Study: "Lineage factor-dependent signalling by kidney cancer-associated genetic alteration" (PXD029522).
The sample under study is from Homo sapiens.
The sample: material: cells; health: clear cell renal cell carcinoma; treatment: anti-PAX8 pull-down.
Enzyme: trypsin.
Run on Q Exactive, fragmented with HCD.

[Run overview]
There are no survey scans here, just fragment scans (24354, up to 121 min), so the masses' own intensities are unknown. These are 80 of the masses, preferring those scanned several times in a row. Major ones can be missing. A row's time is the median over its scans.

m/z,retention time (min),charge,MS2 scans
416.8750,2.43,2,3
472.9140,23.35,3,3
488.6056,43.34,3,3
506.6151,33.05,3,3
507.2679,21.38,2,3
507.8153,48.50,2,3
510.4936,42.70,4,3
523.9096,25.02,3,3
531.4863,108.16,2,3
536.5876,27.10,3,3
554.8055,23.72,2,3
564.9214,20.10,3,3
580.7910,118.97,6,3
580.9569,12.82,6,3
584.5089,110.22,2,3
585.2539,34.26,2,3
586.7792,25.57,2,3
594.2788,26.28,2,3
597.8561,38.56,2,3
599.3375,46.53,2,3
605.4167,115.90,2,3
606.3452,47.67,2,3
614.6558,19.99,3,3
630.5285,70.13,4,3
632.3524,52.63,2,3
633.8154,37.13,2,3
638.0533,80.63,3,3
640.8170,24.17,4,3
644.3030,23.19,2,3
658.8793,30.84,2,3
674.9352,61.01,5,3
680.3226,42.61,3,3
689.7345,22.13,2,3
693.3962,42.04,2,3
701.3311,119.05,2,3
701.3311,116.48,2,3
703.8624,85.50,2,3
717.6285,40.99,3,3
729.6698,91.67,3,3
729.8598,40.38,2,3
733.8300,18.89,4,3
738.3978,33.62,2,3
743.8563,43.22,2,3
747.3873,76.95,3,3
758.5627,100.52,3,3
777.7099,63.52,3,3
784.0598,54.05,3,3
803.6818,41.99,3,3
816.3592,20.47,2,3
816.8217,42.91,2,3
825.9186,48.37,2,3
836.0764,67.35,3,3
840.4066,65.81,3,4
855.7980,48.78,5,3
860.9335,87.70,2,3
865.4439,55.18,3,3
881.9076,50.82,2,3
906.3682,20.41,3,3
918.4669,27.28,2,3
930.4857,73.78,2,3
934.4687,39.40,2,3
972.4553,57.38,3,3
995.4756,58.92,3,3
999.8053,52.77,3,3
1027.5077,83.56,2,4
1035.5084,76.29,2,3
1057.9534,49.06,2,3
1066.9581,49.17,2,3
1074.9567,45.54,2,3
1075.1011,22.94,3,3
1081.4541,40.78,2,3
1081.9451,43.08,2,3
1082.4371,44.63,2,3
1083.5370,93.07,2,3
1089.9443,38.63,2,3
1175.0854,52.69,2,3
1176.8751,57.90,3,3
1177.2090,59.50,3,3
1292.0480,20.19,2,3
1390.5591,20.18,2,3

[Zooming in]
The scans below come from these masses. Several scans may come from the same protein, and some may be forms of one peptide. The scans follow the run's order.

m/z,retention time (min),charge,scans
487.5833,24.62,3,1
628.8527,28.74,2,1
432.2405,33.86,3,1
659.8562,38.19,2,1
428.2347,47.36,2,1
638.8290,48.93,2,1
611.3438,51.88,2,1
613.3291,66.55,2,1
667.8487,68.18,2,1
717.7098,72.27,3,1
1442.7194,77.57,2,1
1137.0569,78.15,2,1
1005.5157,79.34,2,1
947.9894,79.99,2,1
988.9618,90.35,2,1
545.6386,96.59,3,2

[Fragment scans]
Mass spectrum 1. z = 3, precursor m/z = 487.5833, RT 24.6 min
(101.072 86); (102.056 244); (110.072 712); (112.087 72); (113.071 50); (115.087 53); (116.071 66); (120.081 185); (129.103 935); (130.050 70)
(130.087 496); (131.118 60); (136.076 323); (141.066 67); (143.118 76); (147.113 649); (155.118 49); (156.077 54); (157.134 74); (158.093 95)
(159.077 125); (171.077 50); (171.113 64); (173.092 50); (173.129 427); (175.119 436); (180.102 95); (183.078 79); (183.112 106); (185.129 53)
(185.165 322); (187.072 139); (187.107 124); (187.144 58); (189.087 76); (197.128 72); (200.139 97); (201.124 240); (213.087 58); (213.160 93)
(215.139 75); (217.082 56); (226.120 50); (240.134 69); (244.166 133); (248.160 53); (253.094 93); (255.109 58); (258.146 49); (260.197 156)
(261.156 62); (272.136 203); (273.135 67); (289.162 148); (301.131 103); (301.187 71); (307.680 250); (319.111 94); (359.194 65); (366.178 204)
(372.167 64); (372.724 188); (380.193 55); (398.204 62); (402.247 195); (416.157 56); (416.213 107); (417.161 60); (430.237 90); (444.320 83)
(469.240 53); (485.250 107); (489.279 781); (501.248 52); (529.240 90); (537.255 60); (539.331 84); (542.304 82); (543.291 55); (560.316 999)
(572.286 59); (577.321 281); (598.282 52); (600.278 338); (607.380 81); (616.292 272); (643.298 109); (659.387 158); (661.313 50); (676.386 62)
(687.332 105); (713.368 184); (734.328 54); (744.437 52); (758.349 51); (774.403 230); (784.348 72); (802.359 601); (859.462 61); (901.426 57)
Top candidate: KATDAEADVASLNR
Confidence: almost certain, 99%
Annotation: 102.056 is Imm-E, 112.087 is Imm-R-NH3, 158.093 is y1-NH3+, 175.119 is y1+, 183.112 is b2-NH3+, 200.139 is b2+, 240.134 is int. VAS-H2O, 258.146 is int. VAS, 272.136 is y2-NH3+, 289.162 is y2+, 301.187 is b3+, 398.204 is b4-H2O+, 402.247 is y3+, 416.213 is b4+, 417.161 is int. TDAE, 469.240 is b5-H2O+, 489.279 is y4+, 542.304 is y5-H2O+, 543.291 is y5-NH3+, 560.316 is y5+, 598.282 is b6-H2O+, 616.292 is b6+, 659.387 is y6+, 687.332 is b7+, 784.348 is b8-H2O+, 802.359 is b8+, 901.426 is b9+

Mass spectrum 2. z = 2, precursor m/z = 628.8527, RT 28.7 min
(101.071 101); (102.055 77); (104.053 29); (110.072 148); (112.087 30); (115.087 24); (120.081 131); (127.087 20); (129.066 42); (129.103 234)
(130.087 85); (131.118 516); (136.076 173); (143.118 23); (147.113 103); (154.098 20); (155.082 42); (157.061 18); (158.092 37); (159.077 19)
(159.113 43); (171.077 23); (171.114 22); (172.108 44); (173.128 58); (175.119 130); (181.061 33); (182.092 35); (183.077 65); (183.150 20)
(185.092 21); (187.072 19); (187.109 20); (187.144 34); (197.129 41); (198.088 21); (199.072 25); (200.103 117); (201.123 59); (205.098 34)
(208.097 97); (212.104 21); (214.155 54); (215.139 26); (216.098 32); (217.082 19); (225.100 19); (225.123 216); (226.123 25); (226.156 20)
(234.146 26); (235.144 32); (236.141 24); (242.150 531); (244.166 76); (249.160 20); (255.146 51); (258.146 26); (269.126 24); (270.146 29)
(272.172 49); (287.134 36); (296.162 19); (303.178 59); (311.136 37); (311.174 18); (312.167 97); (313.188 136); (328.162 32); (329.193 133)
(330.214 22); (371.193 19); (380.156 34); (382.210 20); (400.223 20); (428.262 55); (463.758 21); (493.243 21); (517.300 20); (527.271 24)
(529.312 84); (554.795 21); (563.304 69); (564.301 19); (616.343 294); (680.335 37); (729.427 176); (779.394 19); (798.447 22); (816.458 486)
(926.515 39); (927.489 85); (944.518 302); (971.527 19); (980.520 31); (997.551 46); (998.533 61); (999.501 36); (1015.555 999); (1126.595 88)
Top candidate: LQAQSLSTVGPR
Confidence: almost certain, 99%
Annotation: 101.071 is Imm-Q, 112.087 is Imm-R-NH3, 127.087 is int. GP-CO, 155.082 is int. GP, 158.092 is y1-NH3+, 172.108 is int. QA-CO, 173.128 is int. SL-CO, 175.119 is y1+, 198.088 is int. QS-H2O, 200.103 is int. QA, 201.123 is int. SL, 214.155 is a2+, 216.098 is int. QS, 225.123 is b2-NH3+, 242.150 is b2+, 255.146 is y2-NH3+, 258.146 is int. TVG, 269.126 is int. AQS-H2O, 272.172 is y2+, 287.134 is int. AQS, 296.162 is b3-NH3+, 312.167 is y3-NH3+, 313.188 is b3+, 328.162 is int. QAQ, 329.193 is y3+, 400.223 is y8-NH3++, 428.262 is y4+, 463.758 is y9-H2O++, 529.312 is y5+, 563.304 is y11-H2O++, 616.343 is y6+, 729.427 is y7+, 798.447 is y8-H2O+, 816.458 is y8+, 926.515 is y9-H2O+, 927.489 is y9-NH3+, 944.518 is y9+, 997.551 is y10-H2O+, 998.533 is y10-NH3+, 1015.555 is y10+, 1126.595 is y11-NH3+

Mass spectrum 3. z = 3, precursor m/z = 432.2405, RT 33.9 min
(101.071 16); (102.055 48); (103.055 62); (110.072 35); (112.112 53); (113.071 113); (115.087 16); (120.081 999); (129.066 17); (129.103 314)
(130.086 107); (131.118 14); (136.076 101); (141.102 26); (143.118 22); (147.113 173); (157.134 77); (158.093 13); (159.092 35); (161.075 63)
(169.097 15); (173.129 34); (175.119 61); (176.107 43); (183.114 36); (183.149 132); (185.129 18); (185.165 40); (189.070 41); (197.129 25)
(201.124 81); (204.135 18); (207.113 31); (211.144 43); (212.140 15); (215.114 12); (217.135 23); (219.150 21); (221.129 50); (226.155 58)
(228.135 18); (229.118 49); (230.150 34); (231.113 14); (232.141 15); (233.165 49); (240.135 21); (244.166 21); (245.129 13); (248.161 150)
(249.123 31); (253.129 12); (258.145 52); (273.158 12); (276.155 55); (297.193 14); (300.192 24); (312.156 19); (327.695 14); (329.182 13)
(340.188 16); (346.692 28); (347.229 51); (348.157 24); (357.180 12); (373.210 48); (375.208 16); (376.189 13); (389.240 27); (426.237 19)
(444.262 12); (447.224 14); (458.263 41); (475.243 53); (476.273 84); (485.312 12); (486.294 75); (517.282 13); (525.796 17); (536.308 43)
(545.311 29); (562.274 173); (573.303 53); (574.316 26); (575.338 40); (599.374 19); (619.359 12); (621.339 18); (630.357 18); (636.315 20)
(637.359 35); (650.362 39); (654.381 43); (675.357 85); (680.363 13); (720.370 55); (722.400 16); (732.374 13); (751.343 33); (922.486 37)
Top candidate: FPKAEFVEVTK
Confidence: almost certain, 99%
Annotation: 102.055 is Imm-E, 120.081 is Imm-F, 129.103 is y1-H2O+, 130.086 is y1-NH3+, 147.113 is y1+, 217.135 is a2+, 230.150 is y2-H2O+, 245.129 is b2+, 248.161 is y2+, 297.193 is int. PKA, 329.182 is int. KAE, 347.229 is y3+, 348.157 is int. AEF, 376.189 is int. EFV, 426.237 is int. PKAE, 444.262 is b4+, 447.224 is int. AEFV, 458.263 is y4-H2O+, 476.273 is y4+, 517.282 is y9-NH3++, 525.796 is y9++, 545.311 is a5+, 573.303 is b5+, 574.316 is y10++, 575.338 is y5+, 720.370 is b6+, 722.400 is y6+, 922.486 is y8+

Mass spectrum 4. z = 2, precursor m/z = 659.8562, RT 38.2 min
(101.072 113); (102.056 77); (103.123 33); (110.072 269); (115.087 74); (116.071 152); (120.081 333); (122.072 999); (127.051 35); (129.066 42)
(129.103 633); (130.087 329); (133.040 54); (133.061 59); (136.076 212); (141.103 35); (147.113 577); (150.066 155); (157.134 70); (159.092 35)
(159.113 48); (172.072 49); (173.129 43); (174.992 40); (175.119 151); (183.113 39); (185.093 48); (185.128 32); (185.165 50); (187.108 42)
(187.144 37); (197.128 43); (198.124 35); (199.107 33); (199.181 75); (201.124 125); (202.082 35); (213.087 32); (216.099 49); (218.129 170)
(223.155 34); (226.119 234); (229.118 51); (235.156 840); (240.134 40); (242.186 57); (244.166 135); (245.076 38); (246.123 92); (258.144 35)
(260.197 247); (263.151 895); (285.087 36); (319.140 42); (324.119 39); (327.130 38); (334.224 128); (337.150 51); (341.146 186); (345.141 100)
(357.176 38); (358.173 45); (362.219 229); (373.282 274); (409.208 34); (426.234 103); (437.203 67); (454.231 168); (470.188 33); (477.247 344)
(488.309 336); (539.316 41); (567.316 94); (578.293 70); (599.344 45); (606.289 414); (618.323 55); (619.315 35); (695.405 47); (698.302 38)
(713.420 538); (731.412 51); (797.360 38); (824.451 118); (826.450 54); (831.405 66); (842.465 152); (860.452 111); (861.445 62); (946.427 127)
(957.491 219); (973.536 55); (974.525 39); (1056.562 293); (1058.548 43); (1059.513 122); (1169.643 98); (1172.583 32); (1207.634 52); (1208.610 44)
Top candidate: QVEPESEFIIK
Confidence: highly likely, 85%
Annotation: 101.072 is a1+, 102.056 is Imm-E, 120.081 is Imm-F, 129.103 is y1-H2O+, 130.087 is y1-NH3+, 147.113 is y1+, 242.186 is y2-H2O+, 260.197 is y2+, 357.176 is b3+, 373.282 is y3+, 426.234 is a4+, 437.203 is b4-NH3+, 454.231 is b4+, 1172.583 is b10+

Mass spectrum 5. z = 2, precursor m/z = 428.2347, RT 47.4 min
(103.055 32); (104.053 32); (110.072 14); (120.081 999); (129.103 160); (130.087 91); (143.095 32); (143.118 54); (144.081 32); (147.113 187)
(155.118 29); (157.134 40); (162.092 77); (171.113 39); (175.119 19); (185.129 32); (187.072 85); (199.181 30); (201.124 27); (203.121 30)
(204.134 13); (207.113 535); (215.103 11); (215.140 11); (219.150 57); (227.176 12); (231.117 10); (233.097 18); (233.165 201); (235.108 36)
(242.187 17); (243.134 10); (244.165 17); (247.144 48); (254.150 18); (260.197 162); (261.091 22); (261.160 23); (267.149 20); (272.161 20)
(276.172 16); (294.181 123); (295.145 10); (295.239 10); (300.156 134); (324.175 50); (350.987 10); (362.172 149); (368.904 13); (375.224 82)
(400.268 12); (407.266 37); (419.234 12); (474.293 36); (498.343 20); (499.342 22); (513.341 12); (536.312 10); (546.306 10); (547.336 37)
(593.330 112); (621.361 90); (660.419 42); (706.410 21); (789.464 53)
Top candidate: SFFVDLK
Confidence: almost certain, 98%
Annotation: 120.081 is Imm-F, 129.103 is y1-H2O+, 130.087 is y1-NH3+, 147.113 is y1+, 207.113 is a2+, 215.103 is int. VD, 219.150 is int. FV-CO, 235.108 is b2+, 242.187 is y2-H2O+, 247.144 is int. FV, 260.197 is y2+, 267.149 is int. FF-CO, 295.145 is int. FF, 362.172 is int. FVD, 375.224 is y3+, 419.234 is prec-H2O++, 474.293 is y4+, 621.361 is y5+

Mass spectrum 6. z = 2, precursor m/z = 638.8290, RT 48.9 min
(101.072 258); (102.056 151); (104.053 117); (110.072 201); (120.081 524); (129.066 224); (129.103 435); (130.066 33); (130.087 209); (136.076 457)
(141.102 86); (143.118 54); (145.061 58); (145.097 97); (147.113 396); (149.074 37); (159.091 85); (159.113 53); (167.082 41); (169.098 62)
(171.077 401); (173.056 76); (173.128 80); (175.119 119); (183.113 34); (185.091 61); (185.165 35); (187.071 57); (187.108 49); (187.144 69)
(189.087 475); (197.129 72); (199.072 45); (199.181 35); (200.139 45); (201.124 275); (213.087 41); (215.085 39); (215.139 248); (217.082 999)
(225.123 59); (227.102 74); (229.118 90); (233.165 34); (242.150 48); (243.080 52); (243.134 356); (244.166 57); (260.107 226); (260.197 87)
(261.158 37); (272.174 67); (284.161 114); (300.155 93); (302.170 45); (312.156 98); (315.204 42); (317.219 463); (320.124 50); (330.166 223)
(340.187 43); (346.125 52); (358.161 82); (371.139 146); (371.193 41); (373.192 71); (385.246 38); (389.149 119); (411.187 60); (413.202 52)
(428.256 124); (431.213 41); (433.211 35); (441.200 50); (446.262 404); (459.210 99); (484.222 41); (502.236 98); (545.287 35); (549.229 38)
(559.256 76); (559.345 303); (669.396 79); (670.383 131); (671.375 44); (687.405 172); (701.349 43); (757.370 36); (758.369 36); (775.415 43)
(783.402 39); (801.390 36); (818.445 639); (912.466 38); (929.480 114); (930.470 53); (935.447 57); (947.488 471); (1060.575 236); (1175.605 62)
Top candidate: TDLEMQIEGLK
Confidence: almost certain, 99%
Annotation: 101.072 is Imm-Q, 102.056 is Imm-E, 104.053 is Imm-M, 129.103 is y1-H2O+, 130.087 is y1-NH3+, 147.113 is y1+, 187.071 is int. EG, 189.087 is a2+, 199.072 is b2-H2O+, 201.124 is int. DL-CO, 215.139 is int. LE-CO, 217.082 is b2+, 225.123 is int. LE-H2O, 229.118 is int. DL, 242.150 is int. QI, 243.134 is int. LE, 260.107 is int. MQ, 260.197 is y2+, 300.155 is int. IEG, 302.170 is a3+, 312.156 is b3-H2O+, 317.219 is y3+, 330.166 is b3+, 358.161 is int. DLE, 371.139 is int. EMQ-H2O, 371.193 is int. QIE, 373.192 is int. MQI, 389.149 is int. EMQ, 428.256 is y4-H2O+, 431.213 is a4+, 441.200 is b4-H2O+, 446.262 is y4+, 459.210 is b4+, 502.236 is int. LEMQ, 559.345 is y5+, 669.396 is y6-H2O+, 670.383 is y6-NH3+, 687.405 is y6+, 818.445 is y7+, 929.480 is y8-H2O+, 930.470 is y8-NH3+, 947.488 is y8+, 1060.575 is y9+, 1175.605 is y10+

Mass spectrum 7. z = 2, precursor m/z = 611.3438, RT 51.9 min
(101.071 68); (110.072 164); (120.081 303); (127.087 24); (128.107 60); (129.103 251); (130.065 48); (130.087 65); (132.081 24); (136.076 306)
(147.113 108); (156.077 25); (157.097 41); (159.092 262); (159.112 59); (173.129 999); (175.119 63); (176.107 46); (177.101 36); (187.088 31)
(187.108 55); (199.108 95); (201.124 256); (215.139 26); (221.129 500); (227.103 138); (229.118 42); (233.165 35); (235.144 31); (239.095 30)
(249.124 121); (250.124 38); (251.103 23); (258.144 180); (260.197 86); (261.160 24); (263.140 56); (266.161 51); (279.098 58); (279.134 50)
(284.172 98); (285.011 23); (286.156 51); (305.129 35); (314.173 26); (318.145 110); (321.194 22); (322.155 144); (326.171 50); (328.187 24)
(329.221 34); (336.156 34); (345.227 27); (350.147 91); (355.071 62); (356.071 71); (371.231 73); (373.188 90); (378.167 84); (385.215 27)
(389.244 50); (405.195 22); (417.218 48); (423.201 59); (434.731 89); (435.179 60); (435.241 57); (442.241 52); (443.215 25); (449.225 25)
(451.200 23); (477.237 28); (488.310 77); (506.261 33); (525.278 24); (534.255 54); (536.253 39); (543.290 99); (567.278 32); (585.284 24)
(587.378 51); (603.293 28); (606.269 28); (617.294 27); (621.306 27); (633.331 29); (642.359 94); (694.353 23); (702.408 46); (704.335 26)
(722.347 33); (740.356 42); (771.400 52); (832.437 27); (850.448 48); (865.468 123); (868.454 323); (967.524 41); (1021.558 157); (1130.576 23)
Top candidate: SIGVYDVVELK
Confidence: almost certain, 99%
Annotation: 129.103 is y1-H2O+, 130.087 is y1-NH3+, 136.076 is Imm-Y, 147.113 is y1+, 173.129 is a2+, 201.124 is b2+, 258.144 is b3+, 260.197 is y2+, 314.173 is int. DVV, 328.187 is int. VVE, 371.231 is y3-H2O+, 378.167 is int. VYD, 389.244 is y3+, 443.215 is int. DVVE, 477.237 is int. VYDV, 488.310 is y4+, 587.378 is y5+, 617.294 is b6-H2O+, 702.408 is y6+, 865.468 is y7+, 1021.558 is y9+

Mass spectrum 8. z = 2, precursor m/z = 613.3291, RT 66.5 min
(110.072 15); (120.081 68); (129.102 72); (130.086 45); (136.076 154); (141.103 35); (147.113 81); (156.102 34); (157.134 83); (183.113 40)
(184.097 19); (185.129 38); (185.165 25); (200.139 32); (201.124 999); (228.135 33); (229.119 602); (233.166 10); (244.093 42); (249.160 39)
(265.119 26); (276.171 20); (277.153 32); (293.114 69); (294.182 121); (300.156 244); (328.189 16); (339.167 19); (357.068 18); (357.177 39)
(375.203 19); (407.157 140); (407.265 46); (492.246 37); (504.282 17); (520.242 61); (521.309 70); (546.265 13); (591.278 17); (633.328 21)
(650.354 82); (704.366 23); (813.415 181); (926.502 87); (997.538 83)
Top candidate: DLALYENLFK
Confidence: almost certain, 99%
Annotation: 120.081 is Imm-F, 129.102 is y1-H2O+, 130.086 is y1-NH3+, 136.076 is Imm-Y, 147.113 is y1+, 157.134 is int. LA-CO, 185.129 is int. LA, 200.139 is int. NL-CO, 201.124 is a2+, 228.135 is int. NL, 229.119 is b2+, 244.093 is int. EN, 265.119 is int. YE-CO, 276.171 is y2-H2O+, 277.153 is y2-NH3+, 293.114 is int. YE, 294.182 is y2+, 300.156 is b3+, 339.167 is int. ENL-H2O, 357.177 is int. ENL, 375.203 is int. NLF, 407.157 is int. YEN, 407.265 is y3+, 504.282 is y4-NH3+, 520.242 is int. LYEN, 521.309 is y4+, 633.328 is y5-NH3+, 650.354 is y5+, 813.415 is y6+, 926.502 is y7+, 997.538 is y8+

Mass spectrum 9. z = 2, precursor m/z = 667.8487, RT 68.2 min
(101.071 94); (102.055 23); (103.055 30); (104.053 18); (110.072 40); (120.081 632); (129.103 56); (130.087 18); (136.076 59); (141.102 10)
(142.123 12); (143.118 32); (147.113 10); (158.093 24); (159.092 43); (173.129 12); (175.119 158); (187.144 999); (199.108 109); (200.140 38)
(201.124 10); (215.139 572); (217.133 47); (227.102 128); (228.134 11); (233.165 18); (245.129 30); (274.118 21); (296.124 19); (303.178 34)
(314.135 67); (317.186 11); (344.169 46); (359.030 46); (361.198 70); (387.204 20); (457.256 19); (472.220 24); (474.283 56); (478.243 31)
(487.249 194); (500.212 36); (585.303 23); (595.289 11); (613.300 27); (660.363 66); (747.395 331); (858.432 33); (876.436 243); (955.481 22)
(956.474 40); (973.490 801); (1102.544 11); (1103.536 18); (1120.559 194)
Top candidate: TLFPESWLWR
Confidence: almost certain, 99%
Annotation: 102.055 is Imm-E, 120.081 is Imm-F, 158.093 is y1-NH3+, 159.092 is Imm-W, 175.119 is y1+, 187.144 is a2+, 199.108 is int. PE-CO, 215.139 is b2+, 217.133 is int. FP-CO, 227.102 is int. PE, 245.129 is int. FP, 274.118 is int. SW, 296.124 is int. PES-H2O, 314.135 is int. PES, 344.169 is y2-NH3+, 361.198 is y2+, 387.204 is int. SWL, 457.256 is y3-NH3+, 474.283 is y3+, 478.243 is y7-H2O++, 487.249 is y7++, 500.212 is int. PESW, 613.300 is int. PESWL, 660.363 is y4+, 747.395 is y5+, 858.432 is y6-H2O+, 876.436 is y6+, 955.481 is y7-H2O+, 973.490 is y7+, 1102.544 is y8-H2O+, 1103.536 is y8-NH3+, 1120.559 is y8+

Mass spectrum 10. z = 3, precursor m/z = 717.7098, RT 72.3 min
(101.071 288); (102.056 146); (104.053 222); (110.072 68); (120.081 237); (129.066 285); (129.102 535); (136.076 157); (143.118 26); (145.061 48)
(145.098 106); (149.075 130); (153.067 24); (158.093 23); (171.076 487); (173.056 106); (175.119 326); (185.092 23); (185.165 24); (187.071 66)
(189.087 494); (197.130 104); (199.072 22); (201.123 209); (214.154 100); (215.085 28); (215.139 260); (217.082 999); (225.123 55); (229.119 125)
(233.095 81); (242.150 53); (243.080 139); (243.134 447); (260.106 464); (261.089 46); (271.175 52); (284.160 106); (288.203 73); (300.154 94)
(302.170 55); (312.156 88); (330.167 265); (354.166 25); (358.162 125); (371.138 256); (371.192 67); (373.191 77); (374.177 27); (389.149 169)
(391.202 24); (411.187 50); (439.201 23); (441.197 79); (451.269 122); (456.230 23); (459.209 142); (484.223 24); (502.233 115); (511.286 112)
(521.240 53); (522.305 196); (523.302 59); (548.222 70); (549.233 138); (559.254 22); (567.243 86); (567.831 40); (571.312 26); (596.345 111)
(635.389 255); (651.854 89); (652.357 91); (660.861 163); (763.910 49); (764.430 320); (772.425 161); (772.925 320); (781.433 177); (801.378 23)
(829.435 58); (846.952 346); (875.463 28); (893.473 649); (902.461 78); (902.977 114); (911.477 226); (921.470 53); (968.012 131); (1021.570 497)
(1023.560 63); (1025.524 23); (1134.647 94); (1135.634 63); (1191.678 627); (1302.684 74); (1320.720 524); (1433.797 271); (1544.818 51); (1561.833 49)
Compared with scan 6, the neutral mass is about 874.46 Da heavier. Recurring here: that scan's b2+, b3+ and b4+. Moved by the same mass: scan 6's y1+ to 1021.570 (y8+ here), y2+ to 1134.647 (y9+ here), y3+ to 1191.678 (y10+ here), y4+ to 1320.720 (y11+ here), y5+ to 1433.797 (y12+ here).
Top candidate: TDLEMQIEGLKEELAYLR
Confidence: almost certain, 99%
Annotation: 101.071 is Imm-Q, 102.056 is Imm-E, 104.053 is Imm-M, 136.076 is Imm-Y, 158.093 is y1-NH3+, 175.119 is y1+, 187.071 is int. EG, 189.087 is a2+, 199.072 is b2-H2O+, 201.123 is int. DL-CO, 214.154 is int. QI-CO, 215.139 is int. LE-CO, 217.082 is b2+, 225.123 is int. LE-H2O, 229.119 is int. DL, 233.095 is int. EM-CO, 242.150 is int. QI, 243.080 is int. EM-H2O, 243.134 is int. LE, 260.106 is int. MQ, 261.089 is int. EM, 271.175 is y2-NH3+, 288.203 is y2+, 300.154 is int. IEG, 302.170 is a3+, 312.156 is b3-H2O+, 330.167 is b3+, 358.162 is int. DLE, 371.138 is int. EMQ-H2O, 371.192 is int. QIE, 373.191 is int. MQI, 374.177 is int. LEM, 389.149 is int. EMQ, 441.197 is b4-H2O+, 451.269 is y3+, 459.209 is b4+, 502.233 is int. LEMQ, 511.286 is y8++, 522.305 is y4+, 567.831 is y9++, 596.345 is y10++, 635.389 is y5+, 651.854 is y11-H2O++, 652.357 is y11-NH3++, 660.861 is y11++, 764.430 is y6+, 772.425 is y13-H2O++, 772.925 is y13-NH3++, 781.433 is y13++, 846.952 is y14++, 875.463 is y7-H2O+, 893.473 is y7+, 902.461 is y15-H2O++, 911.477 is y15++, 968.012 is y16++, 1021.570 is y8+, 1025.524 is y17++, 1134.647 is y9+, 1191.678 is y10+, 1320.720 is y11+, 1433.797 is y12+, 1544.818 is y13-NH3+

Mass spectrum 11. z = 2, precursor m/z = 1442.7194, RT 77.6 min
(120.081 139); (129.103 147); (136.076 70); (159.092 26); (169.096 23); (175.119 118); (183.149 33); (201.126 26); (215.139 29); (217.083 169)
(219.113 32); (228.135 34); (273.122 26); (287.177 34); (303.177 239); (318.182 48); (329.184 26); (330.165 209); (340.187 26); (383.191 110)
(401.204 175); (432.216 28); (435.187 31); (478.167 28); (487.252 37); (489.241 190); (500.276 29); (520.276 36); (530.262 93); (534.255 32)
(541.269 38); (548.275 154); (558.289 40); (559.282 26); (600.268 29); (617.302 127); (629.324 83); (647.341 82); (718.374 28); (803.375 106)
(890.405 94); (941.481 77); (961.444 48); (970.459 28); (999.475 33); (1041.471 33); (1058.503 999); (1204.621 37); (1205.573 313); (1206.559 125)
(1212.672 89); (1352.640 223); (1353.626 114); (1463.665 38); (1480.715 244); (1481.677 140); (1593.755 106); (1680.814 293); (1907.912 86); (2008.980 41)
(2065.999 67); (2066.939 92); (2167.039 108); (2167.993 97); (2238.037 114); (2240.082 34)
Top candidate: SEIAFVATGTNLSLQFFPASWQGEQR
Confidence: almost certain, 99%
Annotation: 120.081 is Imm-F, 159.092 is Imm-W, 169.096 is int. PA, 175.119 is y1+, 217.083 is b2+, 219.113 is int. AF, 228.135 is int. NL, 273.122 is int. GTN, 303.177 is y2+, 318.182 is int. AFV, 329.184 is int. TNL, 330.165 is b3+, 383.191 is b4-H2O+, 401.204 is b4+, 432.216 is y3+, 489.241 is y4+, 520.276 is a5+, 530.262 is b5-H2O+, 548.275 is b5+, 600.268 is y5-NH3+, 617.302 is y5+, 629.324 is b6-H2O+, 647.341 is b6+, 718.374 is b7+, 803.375 is y6+, 890.405 is y7+, 961.444 is y8+, 1041.471 is y9-NH3+, 1058.503 is y9+, 1204.621 is b12+, 1205.573 is y10+, 1352.640 is y11+, 1463.665 is y12-NH3+, 1480.715 is y12+, 1593.755 is y13+, 1680.814 is y14+, 1907.912 is y16+, 2008.980 is y17+, 2065.999 is y18+, 2167.039 is y19+

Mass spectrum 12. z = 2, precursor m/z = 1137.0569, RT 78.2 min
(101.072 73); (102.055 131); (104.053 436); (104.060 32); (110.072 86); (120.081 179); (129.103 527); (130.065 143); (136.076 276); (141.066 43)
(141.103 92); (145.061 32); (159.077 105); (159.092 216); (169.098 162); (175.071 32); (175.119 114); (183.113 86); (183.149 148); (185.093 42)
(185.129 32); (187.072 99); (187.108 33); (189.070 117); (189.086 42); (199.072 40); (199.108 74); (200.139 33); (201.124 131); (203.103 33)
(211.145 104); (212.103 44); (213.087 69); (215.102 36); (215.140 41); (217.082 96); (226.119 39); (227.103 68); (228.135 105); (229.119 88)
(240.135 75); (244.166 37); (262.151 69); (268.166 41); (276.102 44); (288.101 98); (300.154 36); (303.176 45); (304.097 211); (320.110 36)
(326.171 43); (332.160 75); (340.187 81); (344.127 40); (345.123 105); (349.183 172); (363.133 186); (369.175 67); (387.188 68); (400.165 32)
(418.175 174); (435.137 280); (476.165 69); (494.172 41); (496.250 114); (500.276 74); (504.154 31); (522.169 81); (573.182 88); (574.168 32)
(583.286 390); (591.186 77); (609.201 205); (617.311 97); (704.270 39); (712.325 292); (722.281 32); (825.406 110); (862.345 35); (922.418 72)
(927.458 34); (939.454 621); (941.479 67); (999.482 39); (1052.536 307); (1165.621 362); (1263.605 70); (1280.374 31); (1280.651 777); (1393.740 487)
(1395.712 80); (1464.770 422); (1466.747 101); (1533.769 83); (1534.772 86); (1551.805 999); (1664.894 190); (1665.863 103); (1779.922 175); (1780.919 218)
Top candidate: SSMGMDISAIDLINIESFSSR
Confidence: highly likely, 90%
Annotation: 102.055 is Imm-E, 104.053 is Imm-M, 120.081 is Imm-F, 141.066 is int. SA-H2O, 159.077 is int. SA, 175.071 is b2+, 175.119 is y1+, 183.113 is int. IS-H2O, 185.129 is int. AI, 189.070 is int. MG, 189.086 is int. ES-CO, 199.072 is int. ES-H2O, 200.139 is int. IN-CO, 201.124 is int. IS, 217.082 is int. ES, 228.135 is int. IN, 229.119 is int. DI, 262.151 is y2+, 276.102 is int. SMG, 288.101 is b3-H2O+, 300.154 is int. AID, 304.097 is int. GMD, 320.110 is int. MGM, 332.160 is y3-NH3+, 345.123 is b4-H2O+, 349.183 is y3+, 363.133 is b4+, 387.188 is int. DISA, 435.137 is int. MGMD, 476.165 is b5-H2O+, 494.172 is b5+, 496.250 is y4+, 583.286 is y5+, 591.186 is b6-H2O+, 609.201 is b6+, 704.270 is b7-H2O+, 712.325 is y6+, 722.281 is b7+, 825.406 is y7+, 862.345 is b9-H2O+, 922.418 is y8-NH3+, 939.454 is y8+, 1052.536 is y9+, 1165.621 is y10+, 1280.651 is y11+, 1393.740 is y12+, 1464.770 is y13+, 1534.772 is y14-NH3+, 1551.805 is y14+, 1664.894 is y15+, 1779.922 is y16+, 1780.919 is y16+ iso1

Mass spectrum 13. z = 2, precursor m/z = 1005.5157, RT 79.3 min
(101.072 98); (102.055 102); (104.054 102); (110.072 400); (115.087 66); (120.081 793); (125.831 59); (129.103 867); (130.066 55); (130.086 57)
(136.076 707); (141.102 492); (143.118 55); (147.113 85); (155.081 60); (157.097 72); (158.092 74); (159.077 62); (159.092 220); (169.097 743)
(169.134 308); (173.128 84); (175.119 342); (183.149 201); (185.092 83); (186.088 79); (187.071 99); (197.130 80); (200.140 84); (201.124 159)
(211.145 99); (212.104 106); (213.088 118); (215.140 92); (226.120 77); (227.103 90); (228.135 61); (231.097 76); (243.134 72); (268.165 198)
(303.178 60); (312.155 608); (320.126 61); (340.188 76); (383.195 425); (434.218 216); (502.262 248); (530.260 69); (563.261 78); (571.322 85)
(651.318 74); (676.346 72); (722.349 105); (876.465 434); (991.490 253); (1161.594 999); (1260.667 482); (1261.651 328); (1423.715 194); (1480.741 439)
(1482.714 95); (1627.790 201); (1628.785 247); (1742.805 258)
Top candidate: APVDFGYVGIDSILEQMR
Confidence: highly likely, 90%
Annotation: 101.072 is Imm-Q, 102.055 is Imm-E, 104.054 is Imm-M, 120.081 is Imm-F, 129.103 is int. VG-CO, 136.076 is Imm-Y, 141.102 is a2+, 157.097 is int. VG, 158.092 is y1-NH3+, 169.097 is b2+, 169.134 is int. PV-CO, 173.128 is int. SI-CO, 175.119 is y1+, 197.130 is int. PV, 201.124 is int. SI, 215.140 is int. LE-CO, 243.134 is int. LE, 268.165 is b3+, 312.155 is int. PVD, 320.126 is int. DFG, 383.195 is b4+, 434.218 is y3+, 530.260 is b5+, 563.261 is y4+, 676.346 is y5+, 876.465 is y7+, 991.490 is y8+, 1161.594 is y10+, 1260.667 is y11+, 1423.715 is y12+, 1480.741 is y13+

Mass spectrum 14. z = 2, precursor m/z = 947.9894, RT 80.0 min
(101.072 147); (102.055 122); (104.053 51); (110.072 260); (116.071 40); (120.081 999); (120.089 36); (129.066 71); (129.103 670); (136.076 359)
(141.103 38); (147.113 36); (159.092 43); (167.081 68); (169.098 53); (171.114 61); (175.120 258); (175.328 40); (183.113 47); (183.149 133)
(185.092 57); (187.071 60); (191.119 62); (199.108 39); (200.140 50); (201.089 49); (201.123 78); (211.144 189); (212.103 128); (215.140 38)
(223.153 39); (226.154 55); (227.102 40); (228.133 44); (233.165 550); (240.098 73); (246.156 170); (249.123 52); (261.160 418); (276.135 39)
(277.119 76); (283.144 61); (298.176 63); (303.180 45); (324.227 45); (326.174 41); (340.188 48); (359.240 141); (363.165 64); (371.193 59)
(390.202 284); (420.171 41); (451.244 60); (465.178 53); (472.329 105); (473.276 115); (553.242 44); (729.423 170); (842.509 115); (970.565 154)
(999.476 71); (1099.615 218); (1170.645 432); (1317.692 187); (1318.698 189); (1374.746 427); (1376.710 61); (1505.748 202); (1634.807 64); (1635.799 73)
Top candidate: LFEMGFAEQLQEIIAR
Confidence: almost certain, 99%
Annotation: 101.072 is Imm-Q, 102.055 is Imm-E, 104.053 is Imm-M, 120.081 is Imm-F, 175.120 is y1+, 201.089 is int. AE, 233.165 is a2+, 246.156 is y2+, 249.123 is int. FE-CO, 261.160 is b2+, 276.135 is int. GFA, 277.119 is int. FE, 359.240 is y3+, 371.193 is int. EQL, 390.202 is b3+, 465.178 is int. FEMG, 472.329 is y4+, 729.423 is y6+, 842.509 is y7+, 970.565 is y8+, 1099.615 is y9+, 1170.645 is y10+, 1374.746 is y12+, 1634.807 is y14+, 1635.799 is y14+ iso1

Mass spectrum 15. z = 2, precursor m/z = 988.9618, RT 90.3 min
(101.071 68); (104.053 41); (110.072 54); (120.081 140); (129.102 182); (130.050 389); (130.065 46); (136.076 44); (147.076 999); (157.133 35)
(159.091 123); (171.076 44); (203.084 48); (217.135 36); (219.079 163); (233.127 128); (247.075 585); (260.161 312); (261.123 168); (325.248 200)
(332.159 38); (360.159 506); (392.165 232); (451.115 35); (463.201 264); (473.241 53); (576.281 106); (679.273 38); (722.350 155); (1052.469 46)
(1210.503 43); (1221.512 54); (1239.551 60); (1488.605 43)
Top candidate: DMLLSGSSFNWPYM[+15.9949]AIQ isolated at M+1
Confidence: about even, 45%
Close rivals: DMLLSGSSFNW[+15.9949]PYMAIQ isolated at M+1, less likely, 10%; DMLLSGSSFNWP[+15.9949]YMAIQ isolated at M+1, less likely, 5%
The peaks do not settle the modification site.
Annotation for the leading candidate: 101.071 is Imm-Q, 104.053 is Imm-M, 120.081 is Imm-F, 130.050 is y1-NH3+, 136.076 is Imm-Y, 147.076 is y1+, 159.091 is Imm-W, 219.079 is a2+, 233.127 is int. PY-CO, 247.075 is b2+, 260.161 is y2+, 261.123 is int. PY, 360.159 is b3+, 473.241 is b4+, 1052.469 is b10+

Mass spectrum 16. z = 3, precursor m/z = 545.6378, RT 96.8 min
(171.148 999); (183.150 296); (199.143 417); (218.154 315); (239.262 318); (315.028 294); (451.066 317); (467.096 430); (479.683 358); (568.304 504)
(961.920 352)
Top candidate: unknown

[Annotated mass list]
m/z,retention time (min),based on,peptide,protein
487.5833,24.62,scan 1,KATDAEADVASLNR,TPM1 (or a close relative)
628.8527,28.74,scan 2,LQAQSLSTVGPR,SART1
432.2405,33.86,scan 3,FPKAEFVEVTK,"ALB of Bos taurus, a contaminant"
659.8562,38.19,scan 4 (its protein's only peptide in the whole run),QVEPESEFIIK,CDH9 (rests on one peptide)
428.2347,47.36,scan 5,SFFVDLK,C3P1
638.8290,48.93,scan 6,TDLEMQIEGLK,"KRT16 (or a close relative), a contaminant"
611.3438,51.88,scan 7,SIGVYDVVELK,CPSF7
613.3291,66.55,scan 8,DLALYENLFK,AFG2B
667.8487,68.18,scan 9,TLFPESWLWR,C3P1
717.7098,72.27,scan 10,TDLEMQIEGLKEELAYLR,"KRT16 (or a close relative), a contaminant"
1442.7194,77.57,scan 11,SEIAFVATGTNLSLQFFPASWQGEQR,CBFB
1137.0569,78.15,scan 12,SSMGMDISAIDLINIESFSSR,NOP56
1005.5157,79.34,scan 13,APVDFGYVGIDSILEQMR,SEPTIN9
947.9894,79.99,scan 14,LFEMGFAEQLQEIIAR,DDX54
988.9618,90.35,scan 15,DMLLSGSSFNWPYM[+15.9949]AIQ isolated at M+1 (only a guess),"NR2F2, if the peptide is right"
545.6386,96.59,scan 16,unassigned,-

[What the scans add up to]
- Scans 5 and 9: 2 peptides of Putative protein C3P1 (C3P1, Q6ZMU1). These scans cover residues 5-14 and 67-73 of its 363 residues.
- Scans 6 and 10: 2 peptides of Keratin, type I cytoskeletal 16 (KRT16, P08779), a common contaminant. These scans cover residues 235-252 of its 473 residues. 1 of the peptides could also come from a close relative.